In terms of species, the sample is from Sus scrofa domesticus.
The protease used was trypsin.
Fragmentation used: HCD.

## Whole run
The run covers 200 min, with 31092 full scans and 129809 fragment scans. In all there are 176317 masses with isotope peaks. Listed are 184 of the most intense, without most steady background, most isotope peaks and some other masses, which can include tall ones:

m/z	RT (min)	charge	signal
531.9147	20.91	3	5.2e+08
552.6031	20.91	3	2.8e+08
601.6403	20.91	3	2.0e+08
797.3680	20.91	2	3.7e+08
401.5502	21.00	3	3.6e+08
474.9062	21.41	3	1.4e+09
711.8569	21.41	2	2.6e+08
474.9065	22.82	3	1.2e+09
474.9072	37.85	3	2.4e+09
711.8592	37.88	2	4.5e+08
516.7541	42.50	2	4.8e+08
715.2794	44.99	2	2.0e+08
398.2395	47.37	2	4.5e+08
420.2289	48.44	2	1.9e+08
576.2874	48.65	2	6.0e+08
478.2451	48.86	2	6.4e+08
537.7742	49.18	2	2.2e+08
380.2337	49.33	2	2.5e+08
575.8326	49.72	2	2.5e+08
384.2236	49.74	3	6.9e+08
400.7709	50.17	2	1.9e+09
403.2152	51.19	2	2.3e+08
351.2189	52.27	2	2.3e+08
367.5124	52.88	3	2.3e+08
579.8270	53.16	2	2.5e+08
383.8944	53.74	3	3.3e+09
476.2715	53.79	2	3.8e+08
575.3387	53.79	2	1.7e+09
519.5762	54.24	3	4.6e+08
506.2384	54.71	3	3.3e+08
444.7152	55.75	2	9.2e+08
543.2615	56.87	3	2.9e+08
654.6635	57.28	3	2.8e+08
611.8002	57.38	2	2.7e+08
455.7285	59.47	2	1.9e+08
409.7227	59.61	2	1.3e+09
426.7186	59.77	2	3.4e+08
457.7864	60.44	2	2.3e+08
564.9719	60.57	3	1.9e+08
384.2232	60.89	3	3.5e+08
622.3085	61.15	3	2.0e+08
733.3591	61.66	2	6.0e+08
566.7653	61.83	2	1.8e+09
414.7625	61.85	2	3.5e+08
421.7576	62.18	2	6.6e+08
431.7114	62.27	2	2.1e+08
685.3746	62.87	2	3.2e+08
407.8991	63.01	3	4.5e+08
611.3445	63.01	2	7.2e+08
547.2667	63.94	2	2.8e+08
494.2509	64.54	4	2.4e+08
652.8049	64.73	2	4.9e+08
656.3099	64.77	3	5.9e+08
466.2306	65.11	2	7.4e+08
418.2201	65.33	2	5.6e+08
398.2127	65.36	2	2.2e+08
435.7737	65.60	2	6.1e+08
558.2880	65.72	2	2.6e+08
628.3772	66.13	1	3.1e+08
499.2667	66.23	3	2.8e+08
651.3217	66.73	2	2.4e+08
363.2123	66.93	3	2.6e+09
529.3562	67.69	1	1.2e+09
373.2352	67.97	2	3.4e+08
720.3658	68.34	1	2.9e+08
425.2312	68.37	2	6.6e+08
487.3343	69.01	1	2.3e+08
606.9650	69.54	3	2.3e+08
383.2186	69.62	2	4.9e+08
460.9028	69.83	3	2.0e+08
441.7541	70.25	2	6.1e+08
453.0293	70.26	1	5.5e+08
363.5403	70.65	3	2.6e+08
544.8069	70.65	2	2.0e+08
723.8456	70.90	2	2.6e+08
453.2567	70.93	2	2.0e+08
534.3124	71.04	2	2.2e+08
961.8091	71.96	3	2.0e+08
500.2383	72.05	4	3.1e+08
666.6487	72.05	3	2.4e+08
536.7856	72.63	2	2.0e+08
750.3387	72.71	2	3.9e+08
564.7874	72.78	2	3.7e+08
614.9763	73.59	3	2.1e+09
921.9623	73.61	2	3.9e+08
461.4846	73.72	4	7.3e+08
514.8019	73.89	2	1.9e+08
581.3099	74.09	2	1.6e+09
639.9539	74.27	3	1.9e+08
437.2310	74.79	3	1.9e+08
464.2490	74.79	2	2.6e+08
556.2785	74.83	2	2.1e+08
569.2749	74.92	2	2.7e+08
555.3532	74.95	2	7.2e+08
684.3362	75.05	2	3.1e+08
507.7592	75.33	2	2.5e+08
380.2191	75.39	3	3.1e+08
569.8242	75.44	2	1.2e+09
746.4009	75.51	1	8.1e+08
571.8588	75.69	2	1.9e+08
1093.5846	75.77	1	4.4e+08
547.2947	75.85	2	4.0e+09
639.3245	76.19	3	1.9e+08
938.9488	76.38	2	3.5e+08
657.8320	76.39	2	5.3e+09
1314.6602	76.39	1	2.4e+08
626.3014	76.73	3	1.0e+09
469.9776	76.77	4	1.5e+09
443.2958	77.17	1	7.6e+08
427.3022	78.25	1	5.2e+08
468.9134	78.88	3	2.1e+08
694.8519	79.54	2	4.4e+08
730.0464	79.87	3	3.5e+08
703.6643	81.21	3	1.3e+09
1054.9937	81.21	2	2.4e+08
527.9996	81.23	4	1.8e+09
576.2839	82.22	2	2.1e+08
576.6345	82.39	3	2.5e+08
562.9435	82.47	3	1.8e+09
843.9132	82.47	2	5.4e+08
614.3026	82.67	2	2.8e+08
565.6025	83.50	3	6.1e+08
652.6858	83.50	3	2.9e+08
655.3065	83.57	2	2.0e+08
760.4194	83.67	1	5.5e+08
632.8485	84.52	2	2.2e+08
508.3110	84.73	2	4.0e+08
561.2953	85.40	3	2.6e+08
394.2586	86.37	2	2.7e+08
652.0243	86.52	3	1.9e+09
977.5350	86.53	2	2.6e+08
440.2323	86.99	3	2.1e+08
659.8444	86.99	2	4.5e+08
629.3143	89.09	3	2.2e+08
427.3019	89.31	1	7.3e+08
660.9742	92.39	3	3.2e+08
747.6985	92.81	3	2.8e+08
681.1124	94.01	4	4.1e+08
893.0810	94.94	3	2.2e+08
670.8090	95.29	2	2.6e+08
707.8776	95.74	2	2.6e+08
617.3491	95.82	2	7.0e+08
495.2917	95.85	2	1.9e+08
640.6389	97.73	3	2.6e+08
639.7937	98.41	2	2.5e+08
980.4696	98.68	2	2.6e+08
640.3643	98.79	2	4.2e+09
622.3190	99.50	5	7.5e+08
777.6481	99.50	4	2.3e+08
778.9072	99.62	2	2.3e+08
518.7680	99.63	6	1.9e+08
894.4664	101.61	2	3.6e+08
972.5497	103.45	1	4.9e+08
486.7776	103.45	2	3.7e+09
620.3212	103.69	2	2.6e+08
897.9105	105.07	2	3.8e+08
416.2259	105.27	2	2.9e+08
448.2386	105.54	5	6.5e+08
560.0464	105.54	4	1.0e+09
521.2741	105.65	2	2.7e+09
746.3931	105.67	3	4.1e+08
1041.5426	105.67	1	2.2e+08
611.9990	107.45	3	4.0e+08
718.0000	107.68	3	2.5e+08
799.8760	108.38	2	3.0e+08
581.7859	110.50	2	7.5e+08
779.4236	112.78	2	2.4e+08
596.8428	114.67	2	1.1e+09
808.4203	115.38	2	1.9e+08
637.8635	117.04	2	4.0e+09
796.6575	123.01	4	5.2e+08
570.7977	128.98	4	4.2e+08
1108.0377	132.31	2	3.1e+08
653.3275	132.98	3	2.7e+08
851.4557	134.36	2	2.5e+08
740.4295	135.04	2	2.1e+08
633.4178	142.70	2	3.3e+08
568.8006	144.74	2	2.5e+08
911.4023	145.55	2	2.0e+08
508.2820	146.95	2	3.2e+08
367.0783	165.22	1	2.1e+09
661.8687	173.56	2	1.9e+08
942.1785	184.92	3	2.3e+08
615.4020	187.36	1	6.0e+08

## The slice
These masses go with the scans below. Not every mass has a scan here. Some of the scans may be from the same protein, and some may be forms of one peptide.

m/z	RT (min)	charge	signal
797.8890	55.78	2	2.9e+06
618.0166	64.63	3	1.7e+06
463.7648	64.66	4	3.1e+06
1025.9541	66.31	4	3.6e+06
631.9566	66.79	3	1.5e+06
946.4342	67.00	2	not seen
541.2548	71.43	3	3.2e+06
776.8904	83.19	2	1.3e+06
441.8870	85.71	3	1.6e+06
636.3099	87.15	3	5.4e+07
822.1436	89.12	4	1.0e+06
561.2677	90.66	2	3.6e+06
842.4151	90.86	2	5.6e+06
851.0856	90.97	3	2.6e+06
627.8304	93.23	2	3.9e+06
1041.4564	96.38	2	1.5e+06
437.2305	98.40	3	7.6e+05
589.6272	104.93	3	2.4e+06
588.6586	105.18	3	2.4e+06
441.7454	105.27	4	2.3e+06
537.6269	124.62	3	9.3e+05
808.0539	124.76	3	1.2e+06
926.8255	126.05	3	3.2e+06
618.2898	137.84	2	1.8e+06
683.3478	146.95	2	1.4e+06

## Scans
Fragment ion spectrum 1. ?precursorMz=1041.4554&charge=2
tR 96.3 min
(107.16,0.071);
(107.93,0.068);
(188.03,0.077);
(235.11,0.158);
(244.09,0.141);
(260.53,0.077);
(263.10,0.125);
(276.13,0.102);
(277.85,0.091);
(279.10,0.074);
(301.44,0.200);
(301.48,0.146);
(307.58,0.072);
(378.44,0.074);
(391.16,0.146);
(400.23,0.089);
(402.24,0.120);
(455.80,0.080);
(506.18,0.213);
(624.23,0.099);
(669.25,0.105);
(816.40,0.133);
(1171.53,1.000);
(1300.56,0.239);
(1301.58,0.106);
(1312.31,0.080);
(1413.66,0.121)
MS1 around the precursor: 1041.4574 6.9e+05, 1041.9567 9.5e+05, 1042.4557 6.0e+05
Best hit: DFQDYIEPEEGSQGSPQR
How sure: highly likely
Runners-up: nothing close
From: Dynein light intermediate chain (DYNC1LI2, A0A8D0X6Z5)
Peak identities: y(3) 400.23; y(8) 816.40; y(11) 1171.53; y(12) 1300.56; y(13) 1413.66; b(2) 263.10; b(3) 391.16; b(4) 506.18; b(5) 669.25; a(2) 235.11; int(QD) 244.09; int(FQ) 276.13; int(DY) 279.10

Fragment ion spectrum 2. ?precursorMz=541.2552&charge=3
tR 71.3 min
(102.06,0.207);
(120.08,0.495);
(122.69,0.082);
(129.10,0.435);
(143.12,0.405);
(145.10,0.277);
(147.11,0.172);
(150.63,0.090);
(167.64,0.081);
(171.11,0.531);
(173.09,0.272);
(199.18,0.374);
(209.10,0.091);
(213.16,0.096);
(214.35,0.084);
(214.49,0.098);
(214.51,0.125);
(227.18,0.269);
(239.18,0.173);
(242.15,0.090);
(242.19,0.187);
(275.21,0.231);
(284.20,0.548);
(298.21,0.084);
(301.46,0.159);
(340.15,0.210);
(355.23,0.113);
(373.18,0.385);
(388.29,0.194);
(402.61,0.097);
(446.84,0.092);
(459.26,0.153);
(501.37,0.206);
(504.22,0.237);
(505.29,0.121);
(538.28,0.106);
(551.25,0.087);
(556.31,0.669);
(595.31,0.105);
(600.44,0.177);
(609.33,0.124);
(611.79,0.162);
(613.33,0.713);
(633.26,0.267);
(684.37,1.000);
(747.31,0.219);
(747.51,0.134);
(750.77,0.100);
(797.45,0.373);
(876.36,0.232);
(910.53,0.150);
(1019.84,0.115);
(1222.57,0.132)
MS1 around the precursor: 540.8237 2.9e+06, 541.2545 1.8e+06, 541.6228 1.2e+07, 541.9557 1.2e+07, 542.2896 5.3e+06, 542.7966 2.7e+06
Best hit: AHMVVANTMEDFQK at M+1
How sure: about even
Runners-up: nothing close
From: Prolyl-tRNA synthetase (A0A8D1F682), if the peptide is right
Peak identities: y(1) 147.11; b(2) 209.10; b(3) 340.15; b(5) 538.28; b(6) 609.33; y(1)-H2O 129.10; imm(E) 102.06; imm(F) 120.08

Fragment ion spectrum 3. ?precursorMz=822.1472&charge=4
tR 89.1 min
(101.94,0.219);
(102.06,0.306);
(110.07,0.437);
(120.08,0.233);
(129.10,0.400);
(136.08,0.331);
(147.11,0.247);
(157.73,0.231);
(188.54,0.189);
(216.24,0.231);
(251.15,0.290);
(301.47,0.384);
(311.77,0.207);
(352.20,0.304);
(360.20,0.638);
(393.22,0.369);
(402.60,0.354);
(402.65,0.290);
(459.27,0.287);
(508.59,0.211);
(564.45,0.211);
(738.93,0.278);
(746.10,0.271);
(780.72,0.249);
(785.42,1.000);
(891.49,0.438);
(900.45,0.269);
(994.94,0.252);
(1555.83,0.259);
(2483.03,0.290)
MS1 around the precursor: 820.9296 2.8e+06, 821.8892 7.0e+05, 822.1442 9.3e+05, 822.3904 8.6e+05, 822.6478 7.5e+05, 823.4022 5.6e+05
Best hit: HLTPVTLELGGKNPC[Carbamidomethyl]YVDDNC[Carbamidomethyl]DPQTVANR at M+2
How sure: highly likely
Runners-up: nothing close
From: Aldehyde dehydrogenase (A0A480J2W5)
Peak identities: y(3) 360.20; y(4) 459.27; y(7) 785.42; y(7)++ 393.22; y(8) 900.45; b(2) 251.15; b(3) 352.20; b(8) 891.49; imm(E) 102.06; imm(H) 110.07; imm(Y) 136.08

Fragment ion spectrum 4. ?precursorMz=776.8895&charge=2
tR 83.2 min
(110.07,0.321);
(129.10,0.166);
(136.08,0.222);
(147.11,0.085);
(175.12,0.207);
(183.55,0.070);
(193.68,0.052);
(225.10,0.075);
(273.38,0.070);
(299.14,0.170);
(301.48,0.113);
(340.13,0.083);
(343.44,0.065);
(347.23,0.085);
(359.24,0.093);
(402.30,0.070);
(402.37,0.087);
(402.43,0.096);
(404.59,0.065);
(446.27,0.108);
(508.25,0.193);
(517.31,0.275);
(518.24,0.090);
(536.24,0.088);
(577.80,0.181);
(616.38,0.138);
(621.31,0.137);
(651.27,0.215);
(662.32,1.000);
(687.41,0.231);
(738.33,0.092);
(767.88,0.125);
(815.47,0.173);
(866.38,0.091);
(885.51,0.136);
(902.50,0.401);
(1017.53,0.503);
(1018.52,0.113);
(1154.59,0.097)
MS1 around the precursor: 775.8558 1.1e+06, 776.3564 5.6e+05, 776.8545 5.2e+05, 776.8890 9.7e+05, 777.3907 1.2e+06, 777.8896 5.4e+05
Best hit: [Gln->pyro-Glu]-QSISHDSQAVASALR
How sure: almost certain
Runners-up: nothing close
From: Mannose-6-phosphate isomerase (A0A8D0U8G3)
Peak identities: y(1) 175.12; y(3) 359.24; y(4) 446.27; y(5) 517.31; y(6) 616.38; y(7) 687.41; y(8) 815.47; y(9) 902.50; y(10) 1017.53; y(11) 1154.59; y(11)++ 577.80; y(12)++ 621.31; b(5) 536.24; b(6) 651.27; b(5)-H2O 518.24; a(5) 508.25; precursor-H2O++ 767.88; int(SH) 225.10; int(SHD) 340.13; imm(H) 110.07

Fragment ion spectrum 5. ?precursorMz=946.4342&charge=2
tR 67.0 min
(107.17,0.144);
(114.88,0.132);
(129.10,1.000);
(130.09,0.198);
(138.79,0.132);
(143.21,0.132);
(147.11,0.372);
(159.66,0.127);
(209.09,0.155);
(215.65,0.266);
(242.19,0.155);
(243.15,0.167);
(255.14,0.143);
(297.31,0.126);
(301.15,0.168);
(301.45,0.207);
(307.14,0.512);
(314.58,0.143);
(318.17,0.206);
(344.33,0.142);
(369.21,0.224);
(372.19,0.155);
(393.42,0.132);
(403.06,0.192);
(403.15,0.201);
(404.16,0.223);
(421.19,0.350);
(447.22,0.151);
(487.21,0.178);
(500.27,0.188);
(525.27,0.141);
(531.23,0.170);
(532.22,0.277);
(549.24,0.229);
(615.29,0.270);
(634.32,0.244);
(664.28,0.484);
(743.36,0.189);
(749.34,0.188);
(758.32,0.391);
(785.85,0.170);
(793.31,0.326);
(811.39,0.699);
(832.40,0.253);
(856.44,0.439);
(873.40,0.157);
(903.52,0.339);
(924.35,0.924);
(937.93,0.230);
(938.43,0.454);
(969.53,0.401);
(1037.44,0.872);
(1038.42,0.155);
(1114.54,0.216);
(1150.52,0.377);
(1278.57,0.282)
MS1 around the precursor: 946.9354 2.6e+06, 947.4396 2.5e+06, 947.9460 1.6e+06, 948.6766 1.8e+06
Best hit: NKEDQYDHLDAADMVK
How sure: highly likely
Runners-up: nothing close
From: Heat shock 70 kDa protein 4 (HSPA4, A0A8D1Y8A4)
Peak identities: y(1) 147.11; y(6) 634.32; y(7) 749.34; y(10) 1114.54; b(2) 243.15; b(3) 372.19; b(4) 487.21; b(13)++ 758.32; y(1)-H2O 129.10; y(1)-NH3 130.09; y(10)-NH3++ 549.24; precursor-NH3++ 937.93; precursor-NH3++ isotope 938.43

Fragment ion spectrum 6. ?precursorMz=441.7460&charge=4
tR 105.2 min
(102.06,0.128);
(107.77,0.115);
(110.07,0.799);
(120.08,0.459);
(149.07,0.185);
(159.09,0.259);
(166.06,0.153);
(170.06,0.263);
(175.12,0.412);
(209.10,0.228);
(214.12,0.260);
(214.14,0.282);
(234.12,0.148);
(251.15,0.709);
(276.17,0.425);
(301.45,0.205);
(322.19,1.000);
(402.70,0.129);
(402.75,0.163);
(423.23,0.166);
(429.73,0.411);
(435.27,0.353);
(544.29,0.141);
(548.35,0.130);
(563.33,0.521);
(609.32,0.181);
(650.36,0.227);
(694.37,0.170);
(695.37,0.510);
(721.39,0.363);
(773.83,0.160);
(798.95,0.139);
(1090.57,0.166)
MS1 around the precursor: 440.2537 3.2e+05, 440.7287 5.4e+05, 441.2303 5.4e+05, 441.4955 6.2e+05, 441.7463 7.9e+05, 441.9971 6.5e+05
Best hit: LHALLEDIHANLFTR at M+1
How sure: almost certain
Runners-up: nothing close
From: Prolyl-tRNA synthetase (A0A8D1F682)
Peak identities: y(1) 175.12; y(2) 276.17; y(3) 423.23; y(5) 650.36; y(6) 721.39; y(7)++ 429.73; b(2) 251.15; b(3) 322.19; b(4) 435.27; b(5) 548.35; int(HA) 209.10; imm(E) 102.06; imm(H) 110.07; imm(F) 120.08

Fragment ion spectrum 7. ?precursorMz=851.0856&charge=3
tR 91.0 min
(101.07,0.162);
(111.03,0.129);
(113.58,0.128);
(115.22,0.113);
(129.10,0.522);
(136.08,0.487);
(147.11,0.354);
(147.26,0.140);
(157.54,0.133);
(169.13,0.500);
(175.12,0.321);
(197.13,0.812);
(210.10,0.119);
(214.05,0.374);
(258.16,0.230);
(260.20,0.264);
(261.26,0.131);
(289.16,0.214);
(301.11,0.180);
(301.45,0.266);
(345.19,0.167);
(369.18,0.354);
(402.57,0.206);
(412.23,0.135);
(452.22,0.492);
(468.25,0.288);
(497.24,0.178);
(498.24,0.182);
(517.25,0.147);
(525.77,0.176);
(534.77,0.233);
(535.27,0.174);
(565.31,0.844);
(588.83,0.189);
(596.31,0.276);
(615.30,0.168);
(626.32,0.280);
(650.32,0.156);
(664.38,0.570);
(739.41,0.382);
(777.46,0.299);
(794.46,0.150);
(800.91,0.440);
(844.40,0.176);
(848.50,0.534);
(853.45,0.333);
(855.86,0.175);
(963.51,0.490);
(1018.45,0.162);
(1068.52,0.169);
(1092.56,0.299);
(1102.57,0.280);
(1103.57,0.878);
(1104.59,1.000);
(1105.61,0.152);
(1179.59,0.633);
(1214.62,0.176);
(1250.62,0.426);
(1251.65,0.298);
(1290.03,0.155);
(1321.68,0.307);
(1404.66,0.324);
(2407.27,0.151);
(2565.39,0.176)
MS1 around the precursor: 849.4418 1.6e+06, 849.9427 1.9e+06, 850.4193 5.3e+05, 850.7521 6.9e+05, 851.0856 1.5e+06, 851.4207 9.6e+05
Best hit: TRSPPSLNNTC[Carbamidomethyl]AASEDALVLYNR at M+2
How sure: almost certain
Runners-up: nothing close
From: Prolyl-tRNA synthetase (A0A8D1F682)
Peak identities: y(1) 175.12; y(2) 289.16; y(3) 452.22; y(4) 565.31; y(5) 664.38; y(6) 777.46; y(7) 848.50; y(8) 963.51; y(9) 1092.56; y(10) 1179.59; y(11) 1250.62; y(12) 1321.68; b(2) 258.16; b(3) 345.19; b(6) 626.32; b(7) 739.41; b(8) 853.45; b(10) 1068.52; b(10)++ 534.77; b(12)++ 650.32; b(10)-H2O++ 525.77; int(SPPS) 369.18; imm(Y) 136.08

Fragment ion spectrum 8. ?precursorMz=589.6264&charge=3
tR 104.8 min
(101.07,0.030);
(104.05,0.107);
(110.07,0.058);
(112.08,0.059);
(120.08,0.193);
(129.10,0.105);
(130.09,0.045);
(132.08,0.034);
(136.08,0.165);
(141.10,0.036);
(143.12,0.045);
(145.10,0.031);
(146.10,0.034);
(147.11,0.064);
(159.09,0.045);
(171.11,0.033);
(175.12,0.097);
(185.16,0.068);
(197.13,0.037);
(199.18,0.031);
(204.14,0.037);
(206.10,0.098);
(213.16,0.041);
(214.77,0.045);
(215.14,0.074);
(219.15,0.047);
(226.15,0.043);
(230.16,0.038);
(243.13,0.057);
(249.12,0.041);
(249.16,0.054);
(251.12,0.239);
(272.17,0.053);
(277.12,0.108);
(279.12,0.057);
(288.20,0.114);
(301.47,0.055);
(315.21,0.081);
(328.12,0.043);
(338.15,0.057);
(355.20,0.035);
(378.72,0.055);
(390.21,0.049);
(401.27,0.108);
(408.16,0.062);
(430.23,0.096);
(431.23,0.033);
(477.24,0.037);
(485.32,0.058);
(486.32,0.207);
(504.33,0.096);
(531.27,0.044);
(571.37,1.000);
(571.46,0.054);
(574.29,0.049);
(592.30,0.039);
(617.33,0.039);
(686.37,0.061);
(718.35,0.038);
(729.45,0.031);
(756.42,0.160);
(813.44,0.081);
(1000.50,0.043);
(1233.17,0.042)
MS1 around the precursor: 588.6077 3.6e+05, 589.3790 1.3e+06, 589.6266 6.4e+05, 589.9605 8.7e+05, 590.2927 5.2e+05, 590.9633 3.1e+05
Best hit: MFEIVFEDPKTPGEK
How sure: almost certain
Runners-up: nothing close
From: Prolyl-tRNA synthetase (A0A8D1F682)
Peak identities: y(1) 147.11; y(4) 430.23; y(5) 531.27; y(7) 756.42; y(7)++ 378.72; y(9) 1000.50; y(10)++ 574.29; b(2) 279.12; b(3) 408.16; y(1)-H2O 129.10; y(1)-NH3 130.09; a(2) 251.12; imm(M) 104.05; imm(F) 120.08

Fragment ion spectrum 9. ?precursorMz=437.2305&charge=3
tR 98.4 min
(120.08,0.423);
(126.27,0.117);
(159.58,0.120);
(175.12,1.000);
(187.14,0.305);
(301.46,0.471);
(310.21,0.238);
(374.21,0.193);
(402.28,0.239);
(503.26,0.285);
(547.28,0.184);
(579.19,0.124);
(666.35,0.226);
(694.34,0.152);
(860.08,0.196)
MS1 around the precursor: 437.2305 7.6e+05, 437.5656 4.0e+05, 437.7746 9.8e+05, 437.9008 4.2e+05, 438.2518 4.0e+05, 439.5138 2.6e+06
Best hit: RWFGFLEAQR
How sure: highly likely
Runners-up: nothing close
From: Prolyl-tRNA synthetase (A0A8D1F682)
Peak identities: y(1) 175.12; y(3) 374.21; y(4) 503.26; b(4) 547.28; b(5) 694.34; a(5) 666.35; imm(F) 120.08

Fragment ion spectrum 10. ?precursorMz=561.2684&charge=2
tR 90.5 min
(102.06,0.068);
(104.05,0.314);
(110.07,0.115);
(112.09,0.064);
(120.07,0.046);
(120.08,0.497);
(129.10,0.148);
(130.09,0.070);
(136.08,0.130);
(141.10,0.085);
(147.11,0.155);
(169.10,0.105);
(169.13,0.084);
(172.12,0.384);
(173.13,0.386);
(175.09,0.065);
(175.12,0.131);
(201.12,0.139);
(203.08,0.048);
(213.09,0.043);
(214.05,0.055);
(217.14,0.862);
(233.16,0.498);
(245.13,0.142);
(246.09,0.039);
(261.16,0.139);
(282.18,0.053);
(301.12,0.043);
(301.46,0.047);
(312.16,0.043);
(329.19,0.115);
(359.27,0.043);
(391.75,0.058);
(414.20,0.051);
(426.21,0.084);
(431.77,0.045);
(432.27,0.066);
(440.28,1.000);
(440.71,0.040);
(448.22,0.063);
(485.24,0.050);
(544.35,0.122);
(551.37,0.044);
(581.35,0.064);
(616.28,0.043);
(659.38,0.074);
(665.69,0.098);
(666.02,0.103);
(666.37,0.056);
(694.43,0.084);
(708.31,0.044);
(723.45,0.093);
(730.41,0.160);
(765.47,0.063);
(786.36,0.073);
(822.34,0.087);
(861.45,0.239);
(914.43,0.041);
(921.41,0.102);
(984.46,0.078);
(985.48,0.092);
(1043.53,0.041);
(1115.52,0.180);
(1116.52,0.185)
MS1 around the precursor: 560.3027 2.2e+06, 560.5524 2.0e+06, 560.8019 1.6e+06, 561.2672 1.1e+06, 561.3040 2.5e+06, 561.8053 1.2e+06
Best hit: SIVNMEWDK
How sure: almost certain
Runners-up: nothing close
From: Prolyl-tRNA synthetase (A0A8D1F682)
Peak identities: y(1) 147.11; y(3) 448.22; y(5) 708.31; y(6) 822.34; y(7) 921.41; b(2) 201.12; y(1)-H2O 129.10; y(1)-NH3 130.09; b(3)-H2O 282.18; a(2) 173.13; imm(E) 102.06; imm(M) 104.05

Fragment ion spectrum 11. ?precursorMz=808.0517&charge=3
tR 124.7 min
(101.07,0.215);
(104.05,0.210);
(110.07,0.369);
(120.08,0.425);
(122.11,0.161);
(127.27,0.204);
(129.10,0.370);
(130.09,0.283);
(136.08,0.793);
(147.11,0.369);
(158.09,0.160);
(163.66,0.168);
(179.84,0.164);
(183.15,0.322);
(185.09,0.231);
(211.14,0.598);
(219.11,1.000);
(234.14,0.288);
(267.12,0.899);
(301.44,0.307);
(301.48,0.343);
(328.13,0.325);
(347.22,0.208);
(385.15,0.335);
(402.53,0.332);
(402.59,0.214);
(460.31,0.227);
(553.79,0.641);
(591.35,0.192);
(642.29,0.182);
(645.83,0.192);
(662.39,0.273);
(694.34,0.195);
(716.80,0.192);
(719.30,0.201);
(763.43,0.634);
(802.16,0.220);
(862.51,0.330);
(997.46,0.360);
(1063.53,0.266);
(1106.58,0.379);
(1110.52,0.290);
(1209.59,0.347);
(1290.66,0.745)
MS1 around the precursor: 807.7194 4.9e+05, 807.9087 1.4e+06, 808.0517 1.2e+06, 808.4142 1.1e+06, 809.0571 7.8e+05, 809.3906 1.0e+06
Best hit: YMEEERNFTTEQVTAMLLSK at M+2
How sure: more likely than not
Runners-up: YMEEERN[Deamidated]FTTEQVTAMLLSK at M+1 (less likely)
Deamidation and a 13C precursor both add about 1 Da.
From: Heat shock 70 kDa protein 4 (HSPA4, A0A8D1Y8A4)
Peak identities (first sequence): y(1) 147.11; y(2) 234.14; y(3) 347.22; y(4) 460.31; y(5) 591.35; y(6) 662.39; y(7) 763.43; y(8) 862.51; y(18)++ 1063.53; y(1)-H2O 129.10; y(1)-NH3 130.09; a(2) 267.12; imm(Q) 101.07; imm(M) 104.05; imm(F) 120.08; imm(Y) 136.08

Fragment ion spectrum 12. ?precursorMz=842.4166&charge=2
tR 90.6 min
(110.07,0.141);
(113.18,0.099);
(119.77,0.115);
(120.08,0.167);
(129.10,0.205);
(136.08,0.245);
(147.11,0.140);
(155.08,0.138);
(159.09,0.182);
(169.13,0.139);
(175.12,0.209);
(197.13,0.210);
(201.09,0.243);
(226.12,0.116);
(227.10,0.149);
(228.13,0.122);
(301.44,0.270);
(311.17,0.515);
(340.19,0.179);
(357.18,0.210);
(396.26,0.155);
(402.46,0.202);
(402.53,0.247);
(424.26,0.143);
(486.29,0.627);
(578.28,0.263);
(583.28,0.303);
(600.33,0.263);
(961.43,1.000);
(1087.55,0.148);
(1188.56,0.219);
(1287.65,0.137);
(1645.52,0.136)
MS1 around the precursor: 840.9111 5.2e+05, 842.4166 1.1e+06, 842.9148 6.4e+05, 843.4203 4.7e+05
Best hit: EAVPVNIPEAQEEMK
How sure: highly likely
Runners-up: nothing close
From: Prolyl-tRNA synthetase (A0A8D1F682)
Peak identities: y(1) 147.11; y(8) 961.43; y(10) 1188.56; b(2) 201.09; y(1)-H2O 129.10; int(PVN) 311.17; int(IPE) 340.19; int(PVNI) 424.26

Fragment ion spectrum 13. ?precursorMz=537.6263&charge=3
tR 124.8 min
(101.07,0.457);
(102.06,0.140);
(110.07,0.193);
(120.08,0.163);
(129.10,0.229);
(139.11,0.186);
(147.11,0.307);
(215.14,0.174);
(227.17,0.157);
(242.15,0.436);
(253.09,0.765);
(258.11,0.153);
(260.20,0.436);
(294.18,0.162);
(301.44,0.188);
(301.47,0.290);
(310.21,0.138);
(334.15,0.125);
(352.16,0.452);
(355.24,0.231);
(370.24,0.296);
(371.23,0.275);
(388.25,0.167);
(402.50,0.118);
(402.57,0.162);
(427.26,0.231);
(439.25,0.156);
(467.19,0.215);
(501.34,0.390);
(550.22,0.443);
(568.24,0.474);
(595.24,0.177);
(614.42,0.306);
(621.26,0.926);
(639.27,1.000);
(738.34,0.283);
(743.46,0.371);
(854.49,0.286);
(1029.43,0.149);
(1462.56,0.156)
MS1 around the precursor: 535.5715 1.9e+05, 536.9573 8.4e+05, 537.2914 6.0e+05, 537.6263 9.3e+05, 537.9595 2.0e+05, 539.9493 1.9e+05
Best hit: DHVDTAVQELLQLK at M+2
How sure: almost certain
Runners-up: nothing close
From: Prolyl-tRNA synthetase (A0A8D1F682)
Peak identities: y(1) 147.11; y(2) 260.20; y(3) 388.25; y(4) 501.34; y(5) 614.42; y(6) 743.46; b(2) 253.09; b(3) 352.16; b(4) 467.19; b(5) 568.24; b(6) 639.27; b(7) 738.34; y(1)-H2O 129.10; y(3)-H2O 370.24; y(3)-NH3 371.23; y(7)-NH3 854.49; y(7)-H2O++ 427.26; b(3)-H2O 334.15; b(5)-H2O 550.22; b(6)-H2O 621.26; int(LL) 227.17; int(LQ) 242.15; int(QE) 258.11; int(LLQ) 355.24; imm(Q) 101.07; imm(E) 102.06; imm(H) 110.07

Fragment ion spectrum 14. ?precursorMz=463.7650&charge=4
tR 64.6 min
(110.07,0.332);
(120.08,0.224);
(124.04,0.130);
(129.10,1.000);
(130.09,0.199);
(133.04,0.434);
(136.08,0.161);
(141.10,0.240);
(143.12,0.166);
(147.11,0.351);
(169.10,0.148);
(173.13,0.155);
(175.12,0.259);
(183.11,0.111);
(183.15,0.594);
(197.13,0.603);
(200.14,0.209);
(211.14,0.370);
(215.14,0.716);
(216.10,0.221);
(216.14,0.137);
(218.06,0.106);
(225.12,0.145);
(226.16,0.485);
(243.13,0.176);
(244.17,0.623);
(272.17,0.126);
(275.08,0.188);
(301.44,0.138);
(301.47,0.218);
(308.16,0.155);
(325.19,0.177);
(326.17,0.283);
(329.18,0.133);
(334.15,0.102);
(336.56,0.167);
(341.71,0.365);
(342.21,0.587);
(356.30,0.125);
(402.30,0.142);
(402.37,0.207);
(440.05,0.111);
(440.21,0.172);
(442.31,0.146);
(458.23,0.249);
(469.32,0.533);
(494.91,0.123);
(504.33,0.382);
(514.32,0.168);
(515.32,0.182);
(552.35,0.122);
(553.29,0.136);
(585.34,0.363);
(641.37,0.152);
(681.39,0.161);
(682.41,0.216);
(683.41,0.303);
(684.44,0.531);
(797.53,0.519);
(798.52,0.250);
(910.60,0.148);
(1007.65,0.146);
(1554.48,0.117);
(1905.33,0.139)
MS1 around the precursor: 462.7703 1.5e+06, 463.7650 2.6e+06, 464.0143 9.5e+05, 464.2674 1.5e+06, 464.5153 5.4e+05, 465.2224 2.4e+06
Best hit: ELTNIC[Carbamidomethyl]NPIISKPKPK
How sure: almost certain
Runners-up: nothing close
From: Heat shock 70 kDa protein 4 (HSPA4, A0A8D1Y8A4)
Peak identities: y(1) 147.11; y(2) 244.17; y(4) 469.32; y(6) 684.44; y(7) 797.53; y(8) 910.60; y(9) 1007.65; y(9)++ 504.33; y(9)+++ 336.56; y(11)++ 641.37; b(2) 243.13; b(4) 458.23; y(1)-H2O 129.10; y(1)-NH3 130.09; y(2)-H2O 226.16; y(10)-H2O++ 552.35; b(2)-H2O 225.12; b(3)-H2O 326.17; b(4)-H2O 440.21; b(5)-H2O 553.29; a(2) 215.14; int(NPI) 325.19; int(LTN) 329.18; imm(C(cam)) 133.04

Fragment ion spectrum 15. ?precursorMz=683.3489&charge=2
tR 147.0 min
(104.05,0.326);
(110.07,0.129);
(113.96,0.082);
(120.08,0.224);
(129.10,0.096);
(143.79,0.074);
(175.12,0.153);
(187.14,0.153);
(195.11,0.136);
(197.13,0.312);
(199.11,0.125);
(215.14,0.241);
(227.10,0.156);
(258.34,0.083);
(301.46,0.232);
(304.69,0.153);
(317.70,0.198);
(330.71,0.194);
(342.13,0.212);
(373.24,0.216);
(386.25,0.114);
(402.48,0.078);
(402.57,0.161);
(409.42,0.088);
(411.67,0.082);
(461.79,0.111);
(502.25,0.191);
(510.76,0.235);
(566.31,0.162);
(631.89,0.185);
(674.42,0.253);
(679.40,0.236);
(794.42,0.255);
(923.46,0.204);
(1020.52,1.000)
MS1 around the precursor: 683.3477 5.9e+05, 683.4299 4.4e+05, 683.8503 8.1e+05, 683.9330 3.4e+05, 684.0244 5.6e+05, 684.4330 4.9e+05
Best hit: LTMPEDLLMFR
How sure: almost certain
Runners-up: nothing close
From: Mannose-6-phosphate isomerase (A0A8D0U8G3)
Peak identities: y(1) 175.12; y(4) 566.31; y(5) 679.40; y(6) 794.42; y(7) 923.46; y(8) 1020.52; y(8)++ 510.76; b(2) 215.14; y(8)-NH3++ 502.25; b(2)-H2O 197.13; a(2) 187.14; int(PE-CO) 199.11; int(PE) 227.10; int(PED) 342.13; imm(M) 104.05; imm(F) 120.08

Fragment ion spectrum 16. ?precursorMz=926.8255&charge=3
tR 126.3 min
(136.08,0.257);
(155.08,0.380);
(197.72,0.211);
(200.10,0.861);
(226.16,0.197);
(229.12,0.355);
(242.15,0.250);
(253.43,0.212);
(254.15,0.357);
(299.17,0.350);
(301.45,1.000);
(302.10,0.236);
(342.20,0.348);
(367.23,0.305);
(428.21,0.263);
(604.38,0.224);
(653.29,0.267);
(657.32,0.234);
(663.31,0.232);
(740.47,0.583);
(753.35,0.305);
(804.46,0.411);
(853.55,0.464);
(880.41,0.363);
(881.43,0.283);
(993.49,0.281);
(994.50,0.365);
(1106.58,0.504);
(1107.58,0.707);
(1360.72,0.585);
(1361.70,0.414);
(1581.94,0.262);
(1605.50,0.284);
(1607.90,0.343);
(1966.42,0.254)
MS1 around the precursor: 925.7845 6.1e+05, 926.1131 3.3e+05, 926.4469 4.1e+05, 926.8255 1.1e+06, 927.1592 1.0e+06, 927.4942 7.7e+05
Best hit: AQVEIVTDGEEPADMIQVLGPKPTLK
How sure: about even
Runners-up: nothing close
From: Macrophage-capping protein (CAPG, A0A8D1VIE7), if the peptide is right
Peak identities: y(7) 740.47; y(8) 853.55; y(15) 1607.90; y(15)++ 804.46; b(2) 200.10; b(3) 299.17; b(4) 428.21; int(DGE) 302.10; int(VEI) 342.20; int(VLGP) 367.23

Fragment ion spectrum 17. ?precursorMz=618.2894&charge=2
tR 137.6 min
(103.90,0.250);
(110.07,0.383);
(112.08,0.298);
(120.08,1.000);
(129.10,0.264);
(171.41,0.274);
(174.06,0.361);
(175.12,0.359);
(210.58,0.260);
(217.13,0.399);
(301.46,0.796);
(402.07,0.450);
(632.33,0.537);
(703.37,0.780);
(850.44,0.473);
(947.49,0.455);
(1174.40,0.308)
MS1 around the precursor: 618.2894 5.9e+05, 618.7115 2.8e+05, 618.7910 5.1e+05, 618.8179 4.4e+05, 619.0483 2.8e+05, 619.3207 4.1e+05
Best hit: [Acetyl]-MDPFADTLQR
How sure: almost certain
Runners-up: nothing close
From: Aldehyde dehydrogenase (A0A480J2W5)
Peak identities: y(1) 175.12; y(5) 632.33; y(6) 703.37; y(7) 850.44; y(8) 947.49; b(1) 174.06; imm(F) 120.08

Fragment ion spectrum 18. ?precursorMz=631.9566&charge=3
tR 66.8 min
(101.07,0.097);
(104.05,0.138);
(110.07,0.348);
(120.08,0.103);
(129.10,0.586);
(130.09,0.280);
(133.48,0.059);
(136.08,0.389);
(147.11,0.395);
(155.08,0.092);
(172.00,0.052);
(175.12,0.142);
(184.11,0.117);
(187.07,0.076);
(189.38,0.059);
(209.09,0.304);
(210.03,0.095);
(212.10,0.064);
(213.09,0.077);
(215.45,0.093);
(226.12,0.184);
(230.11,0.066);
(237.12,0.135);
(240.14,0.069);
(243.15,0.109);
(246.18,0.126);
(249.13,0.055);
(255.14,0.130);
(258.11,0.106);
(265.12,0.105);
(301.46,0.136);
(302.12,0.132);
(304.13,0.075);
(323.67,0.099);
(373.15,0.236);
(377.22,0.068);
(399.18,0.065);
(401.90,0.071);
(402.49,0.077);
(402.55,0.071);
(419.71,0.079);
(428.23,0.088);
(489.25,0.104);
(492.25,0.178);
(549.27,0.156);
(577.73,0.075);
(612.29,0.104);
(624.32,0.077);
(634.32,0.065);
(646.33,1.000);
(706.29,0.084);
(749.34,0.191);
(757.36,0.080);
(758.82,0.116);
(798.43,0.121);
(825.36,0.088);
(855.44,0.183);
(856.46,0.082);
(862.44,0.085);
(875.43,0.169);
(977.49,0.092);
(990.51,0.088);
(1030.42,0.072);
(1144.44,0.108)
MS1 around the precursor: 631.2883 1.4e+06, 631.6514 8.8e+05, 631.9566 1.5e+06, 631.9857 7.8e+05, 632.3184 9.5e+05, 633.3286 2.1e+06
Best hit: NKEDQYDHLDAADMVK at M+2
How sure: almost certain
Runners-up: nothing close
From: Heat shock 70 kDa protein 4 (HSPA4, A0A8D1Y8A4)
Peak identities: y(1) 147.11; y(2) 246.18; y(3) 377.22; y(4) 492.25; y(6) 634.32; y(7) 749.34; y(8) 862.44; y(14)++ 825.36; b(2) 243.15; b(8) 1030.42; y(1)-H2O 129.10; y(1)-NH3 130.09; b(2)-NH3 226.12; int(DAA) 258.11; imm(Q) 101.07; imm(M) 104.05; imm(H) 110.07; imm(Y) 136.08

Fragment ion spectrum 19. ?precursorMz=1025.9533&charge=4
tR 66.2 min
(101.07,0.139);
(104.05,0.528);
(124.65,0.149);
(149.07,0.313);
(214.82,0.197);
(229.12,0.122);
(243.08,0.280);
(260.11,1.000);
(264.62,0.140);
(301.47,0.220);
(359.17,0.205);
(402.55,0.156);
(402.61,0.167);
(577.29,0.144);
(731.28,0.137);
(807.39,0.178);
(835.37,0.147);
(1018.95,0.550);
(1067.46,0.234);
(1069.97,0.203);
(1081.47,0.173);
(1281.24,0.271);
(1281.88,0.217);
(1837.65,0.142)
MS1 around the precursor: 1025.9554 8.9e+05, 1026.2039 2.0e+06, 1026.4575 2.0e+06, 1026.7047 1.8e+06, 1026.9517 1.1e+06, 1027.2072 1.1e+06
Best hit: MQVDQEEPHVEEQQQQTPAENKAETEEMETSQAGSK
How sure: about even
Runners-up: nothing close
From: Heat shock 70 kDa protein 4 (HSPA4, A0A8D1Y8A4), if the peptide is right
Peak identities: y(6) 577.29; y(8) 807.39; y(10) 1067.46; y(19)++ 1018.95; y(34)+++ 1281.24; b(2) 260.11; b(3) 359.17; b(18)++ 1081.47; b(2)-NH3 243.08; int(VE) 229.12; imm(Q) 101.07; imm(M) 104.05

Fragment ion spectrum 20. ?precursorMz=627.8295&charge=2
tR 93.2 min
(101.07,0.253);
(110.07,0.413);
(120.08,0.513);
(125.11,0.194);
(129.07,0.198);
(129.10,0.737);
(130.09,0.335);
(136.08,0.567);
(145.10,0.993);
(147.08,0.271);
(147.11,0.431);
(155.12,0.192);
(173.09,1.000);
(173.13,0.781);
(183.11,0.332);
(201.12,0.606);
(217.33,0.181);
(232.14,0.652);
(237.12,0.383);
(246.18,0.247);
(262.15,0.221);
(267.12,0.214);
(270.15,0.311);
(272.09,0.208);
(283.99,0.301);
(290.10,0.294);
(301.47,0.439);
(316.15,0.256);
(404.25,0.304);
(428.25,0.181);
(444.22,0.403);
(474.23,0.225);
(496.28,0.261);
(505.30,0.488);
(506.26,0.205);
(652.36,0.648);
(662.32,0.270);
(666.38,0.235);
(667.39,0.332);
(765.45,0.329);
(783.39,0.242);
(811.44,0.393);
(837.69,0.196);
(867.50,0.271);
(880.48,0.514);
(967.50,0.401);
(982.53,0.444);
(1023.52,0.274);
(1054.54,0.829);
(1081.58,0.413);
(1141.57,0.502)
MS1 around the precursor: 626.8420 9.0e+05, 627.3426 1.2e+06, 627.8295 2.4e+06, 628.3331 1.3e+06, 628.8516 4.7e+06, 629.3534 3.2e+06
Best hit: LSSSDLFTSAVK
How sure: almost certain
Runners-up: nothing close
From: Prolyl-tRNA synthetase (A0A8D1F682)
Peak identities: y(1) 147.11; y(2) 246.18; y(4) 404.25; y(5) 505.30; y(6) 652.36; y(7) 765.45; y(8) 880.48; y(9) 967.50; y(10) 1054.54; y(11) 1141.57; b(2) 201.12; y(1)-H2O 129.10; y(1)-NH3 130.09; b(2)-H2O 183.11; b(3)-H2O 270.15; a(2) 173.13; int(SSD-H2O) 272.09; int(SSD) 290.10; int(SDL) 316.15; imm(F) 120.08

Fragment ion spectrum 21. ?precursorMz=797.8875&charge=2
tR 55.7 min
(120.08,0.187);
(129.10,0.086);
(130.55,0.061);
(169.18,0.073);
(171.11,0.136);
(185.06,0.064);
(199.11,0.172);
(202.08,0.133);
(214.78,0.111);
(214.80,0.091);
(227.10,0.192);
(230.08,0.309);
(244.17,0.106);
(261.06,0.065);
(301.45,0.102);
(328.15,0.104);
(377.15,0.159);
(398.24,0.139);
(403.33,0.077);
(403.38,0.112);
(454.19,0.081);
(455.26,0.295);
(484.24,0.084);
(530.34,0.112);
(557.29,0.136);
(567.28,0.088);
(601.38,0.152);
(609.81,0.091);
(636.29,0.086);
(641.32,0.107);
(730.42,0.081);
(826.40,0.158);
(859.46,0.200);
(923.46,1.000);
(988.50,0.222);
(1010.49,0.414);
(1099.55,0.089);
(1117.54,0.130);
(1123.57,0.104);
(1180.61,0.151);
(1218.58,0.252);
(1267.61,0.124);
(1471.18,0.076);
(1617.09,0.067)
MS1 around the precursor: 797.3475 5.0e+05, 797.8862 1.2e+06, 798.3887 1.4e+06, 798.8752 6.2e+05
Best hit: TPESGLSPGGAGEGPGPK
How sure: almost certain
Runners-up: nothing close
From: Prolyl-tRNA synthetase (A0A8D1F682)
Peak identities: y(2) 244.17; y(4) 398.24; y(5) 455.26; y(7) 641.32; y(11) 923.46; y(12) 1010.49; y(13) 1123.57; y(14) 1180.61; y(15) 1267.61; b(2) 199.11; b(3) 328.15; b(9) 826.40; y(1)-H2O 129.10; b(5)-H2O 454.19; b(6)-H2O 567.28; a(2) 171.11; int(PE) 227.10

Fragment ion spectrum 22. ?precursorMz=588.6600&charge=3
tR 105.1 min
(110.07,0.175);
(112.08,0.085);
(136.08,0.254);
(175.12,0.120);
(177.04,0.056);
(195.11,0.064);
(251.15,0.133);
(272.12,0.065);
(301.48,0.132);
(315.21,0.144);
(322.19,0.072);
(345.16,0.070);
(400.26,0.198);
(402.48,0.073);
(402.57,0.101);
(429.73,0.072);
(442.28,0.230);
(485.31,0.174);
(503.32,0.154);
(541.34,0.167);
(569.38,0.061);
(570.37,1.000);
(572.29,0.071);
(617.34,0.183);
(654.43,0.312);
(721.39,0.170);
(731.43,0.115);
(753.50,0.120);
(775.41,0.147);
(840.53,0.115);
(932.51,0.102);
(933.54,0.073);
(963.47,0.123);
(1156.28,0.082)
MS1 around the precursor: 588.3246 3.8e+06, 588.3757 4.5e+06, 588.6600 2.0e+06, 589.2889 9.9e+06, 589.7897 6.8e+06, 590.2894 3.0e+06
Best hit: LHALLEDIHANLFTR at M+1
How sure: highly likely
Runners-up: nothing close
From: Prolyl-tRNA synthetase (A0A8D1F682)
Peak identities: y(1) 175.12; y(7)++ 429.73; b(2) 251.15; b(3) 322.19; imm(H) 110.07

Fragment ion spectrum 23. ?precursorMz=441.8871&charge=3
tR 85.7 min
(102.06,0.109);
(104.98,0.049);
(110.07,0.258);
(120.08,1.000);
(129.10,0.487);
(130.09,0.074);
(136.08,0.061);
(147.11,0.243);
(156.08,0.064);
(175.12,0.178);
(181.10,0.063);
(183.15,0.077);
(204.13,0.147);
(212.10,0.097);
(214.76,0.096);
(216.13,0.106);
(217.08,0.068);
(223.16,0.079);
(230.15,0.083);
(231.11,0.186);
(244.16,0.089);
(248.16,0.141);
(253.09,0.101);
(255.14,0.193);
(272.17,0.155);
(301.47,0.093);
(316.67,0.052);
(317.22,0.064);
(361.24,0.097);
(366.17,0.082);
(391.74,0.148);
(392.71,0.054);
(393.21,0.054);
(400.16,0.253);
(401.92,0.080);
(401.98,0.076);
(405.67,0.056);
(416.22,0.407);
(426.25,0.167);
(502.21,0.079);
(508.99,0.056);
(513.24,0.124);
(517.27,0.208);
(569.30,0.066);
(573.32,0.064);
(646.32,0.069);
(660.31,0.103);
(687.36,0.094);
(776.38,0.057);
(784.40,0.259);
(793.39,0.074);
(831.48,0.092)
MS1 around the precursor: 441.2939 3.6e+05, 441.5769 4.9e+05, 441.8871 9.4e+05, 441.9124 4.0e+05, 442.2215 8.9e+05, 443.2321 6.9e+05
Best hit: FDHIFFTGSPR
How sure: almost certain
Runners-up: nothing close
From: Aldehyde dehydrogenase (A0A480J2W5)
Peak identities: y(1) 175.12; y(2) 272.17; y(4) 416.22; y(5) 517.27; b(3) 400.16; b(4) 513.24; b(5) 660.31; y(2)-NH3 255.14; y(6)-H2O 646.32; y(7)-H2O 793.39; int(DH) 253.09; int(DHI) 366.17; imm(H) 110.07; imm(F) 120.08

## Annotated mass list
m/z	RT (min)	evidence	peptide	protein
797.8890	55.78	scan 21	TPESGLSPGGAGEGPGPK	Prolyl-tRNA synthetase (A0A8D1F682)
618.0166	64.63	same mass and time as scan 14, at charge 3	ELTNIC[Carbamidomethyl]NPIISKPKPK	HSPA4
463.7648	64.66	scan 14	ELTNIC[Carbamidomethyl]NPIISKPKPK	HSPA4
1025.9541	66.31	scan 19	MQVDQEEPHVEEQQQQTPAENKAETEEMETSQAGSK (uncertain)	HSPA4, if the peptide is right
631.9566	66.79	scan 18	NKEDQYDHLDAADMVK at M+2	HSPA4
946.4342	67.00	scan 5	NKEDQYDHLDAADMVK	HSPA4
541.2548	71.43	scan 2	AHMVVANTMEDFQK at M+1 (uncertain)	Prolyl-tRNA synthetase (A0A8D1F682), if the peptide is right
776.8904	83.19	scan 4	[Gln->pyro-Glu]-QSISHDSQAVASALR	Mannose-6-phosphate isomerase (A0A8D0U8G3)
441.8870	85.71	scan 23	FDHIFFTGSPR	Aldehyde dehydrogenase (A0A480J2W5)
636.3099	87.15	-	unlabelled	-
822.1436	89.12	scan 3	HLTPVTLELGGKNPC[Carbamidomethyl]YVDDNC[Carbamidomethyl]DPQTVANR at M+2	Aldehyde dehydrogenase (A0A480J2W5)
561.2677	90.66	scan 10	SIVNMEWDK	Prolyl-tRNA synthetase (A0A8D1F682)
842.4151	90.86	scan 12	EAVPVNIPEAQEEMK	Prolyl-tRNA synthetase (A0A8D1F682)
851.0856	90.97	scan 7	TRSPPSLNNTC[Carbamidomethyl]AASEDALVLYNR at M+2	Prolyl-tRNA synthetase (A0A8D1F682)
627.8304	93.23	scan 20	LSSSDLFTSAVK	Prolyl-tRNA synthetase (A0A8D1F682)
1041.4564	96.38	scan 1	DFQDYIEPEEGSQGSPQR	DYNC1LI2
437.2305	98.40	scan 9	RWFGFLEAQR	Prolyl-tRNA synthetase (A0A8D1F682)
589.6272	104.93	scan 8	MFEIVFEDPKTPGEK	Prolyl-tRNA synthetase (A0A8D1F682)
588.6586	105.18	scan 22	LHALLEDIHANLFTR at M+1	Prolyl-tRNA synthetase (A0A8D1F682)
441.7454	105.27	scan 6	LHALLEDIHANLFTR at M+1	Prolyl-tRNA synthetase (A0A8D1F682)
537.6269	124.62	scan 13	DHVDTAVQELLQLK at M+2	Prolyl-tRNA synthetase (A0A8D1F682)
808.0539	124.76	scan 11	YMEEERNFTTEQVTAMLLSK at M+2 (uncertain)	HSPA4
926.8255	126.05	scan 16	AQVEIVTDGEEPADMIQVLGPKPTLK (uncertain)	CAPG, if the peptide is right
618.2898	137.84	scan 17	[Acetyl]-MDPFADTLQR	Aldehyde dehydrogenase (A0A480J2W5)
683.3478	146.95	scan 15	LTMPEDLLMFR	Mannose-6-phosphate isomerase (A0A8D0U8G3)

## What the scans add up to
- Scans 3, 17 and 23: 3 peptides of Aldehyde dehydrogenase (A0A480J2W5). These scans cover residues 1-10, 181-191 and 203-231 of its 468 residues.
- Scans 4 and 15: 2 peptides of Mannose-6-phosphate isomerase (A0A8D0U8G3). These scans cover residues 298-312 and 525-535 of its 540 residues.
- Scans 5, 11, 14 and 18: 3 peptides of Heat shock 70 kDa protein 4 (HSPA4, A0A8D1Y8A4). These scans cover residues 105-124, 718-733 and 774-789 of its 848 residues. Scan 19 may belong here too.
- Scans 6, 7, 8, 9, 10, 12, 13, 20, 21 and 22: 9 peptides of Prolyl-tRNA synthetase (A0A8D1F682). These scans cover residues 114-125, 174-183, 508-516, 539-553, 759-781, 941-954, 1007-1024, 1266-1280 and 1416-1430 of its 1527 residues. Scan 2 may belong here too.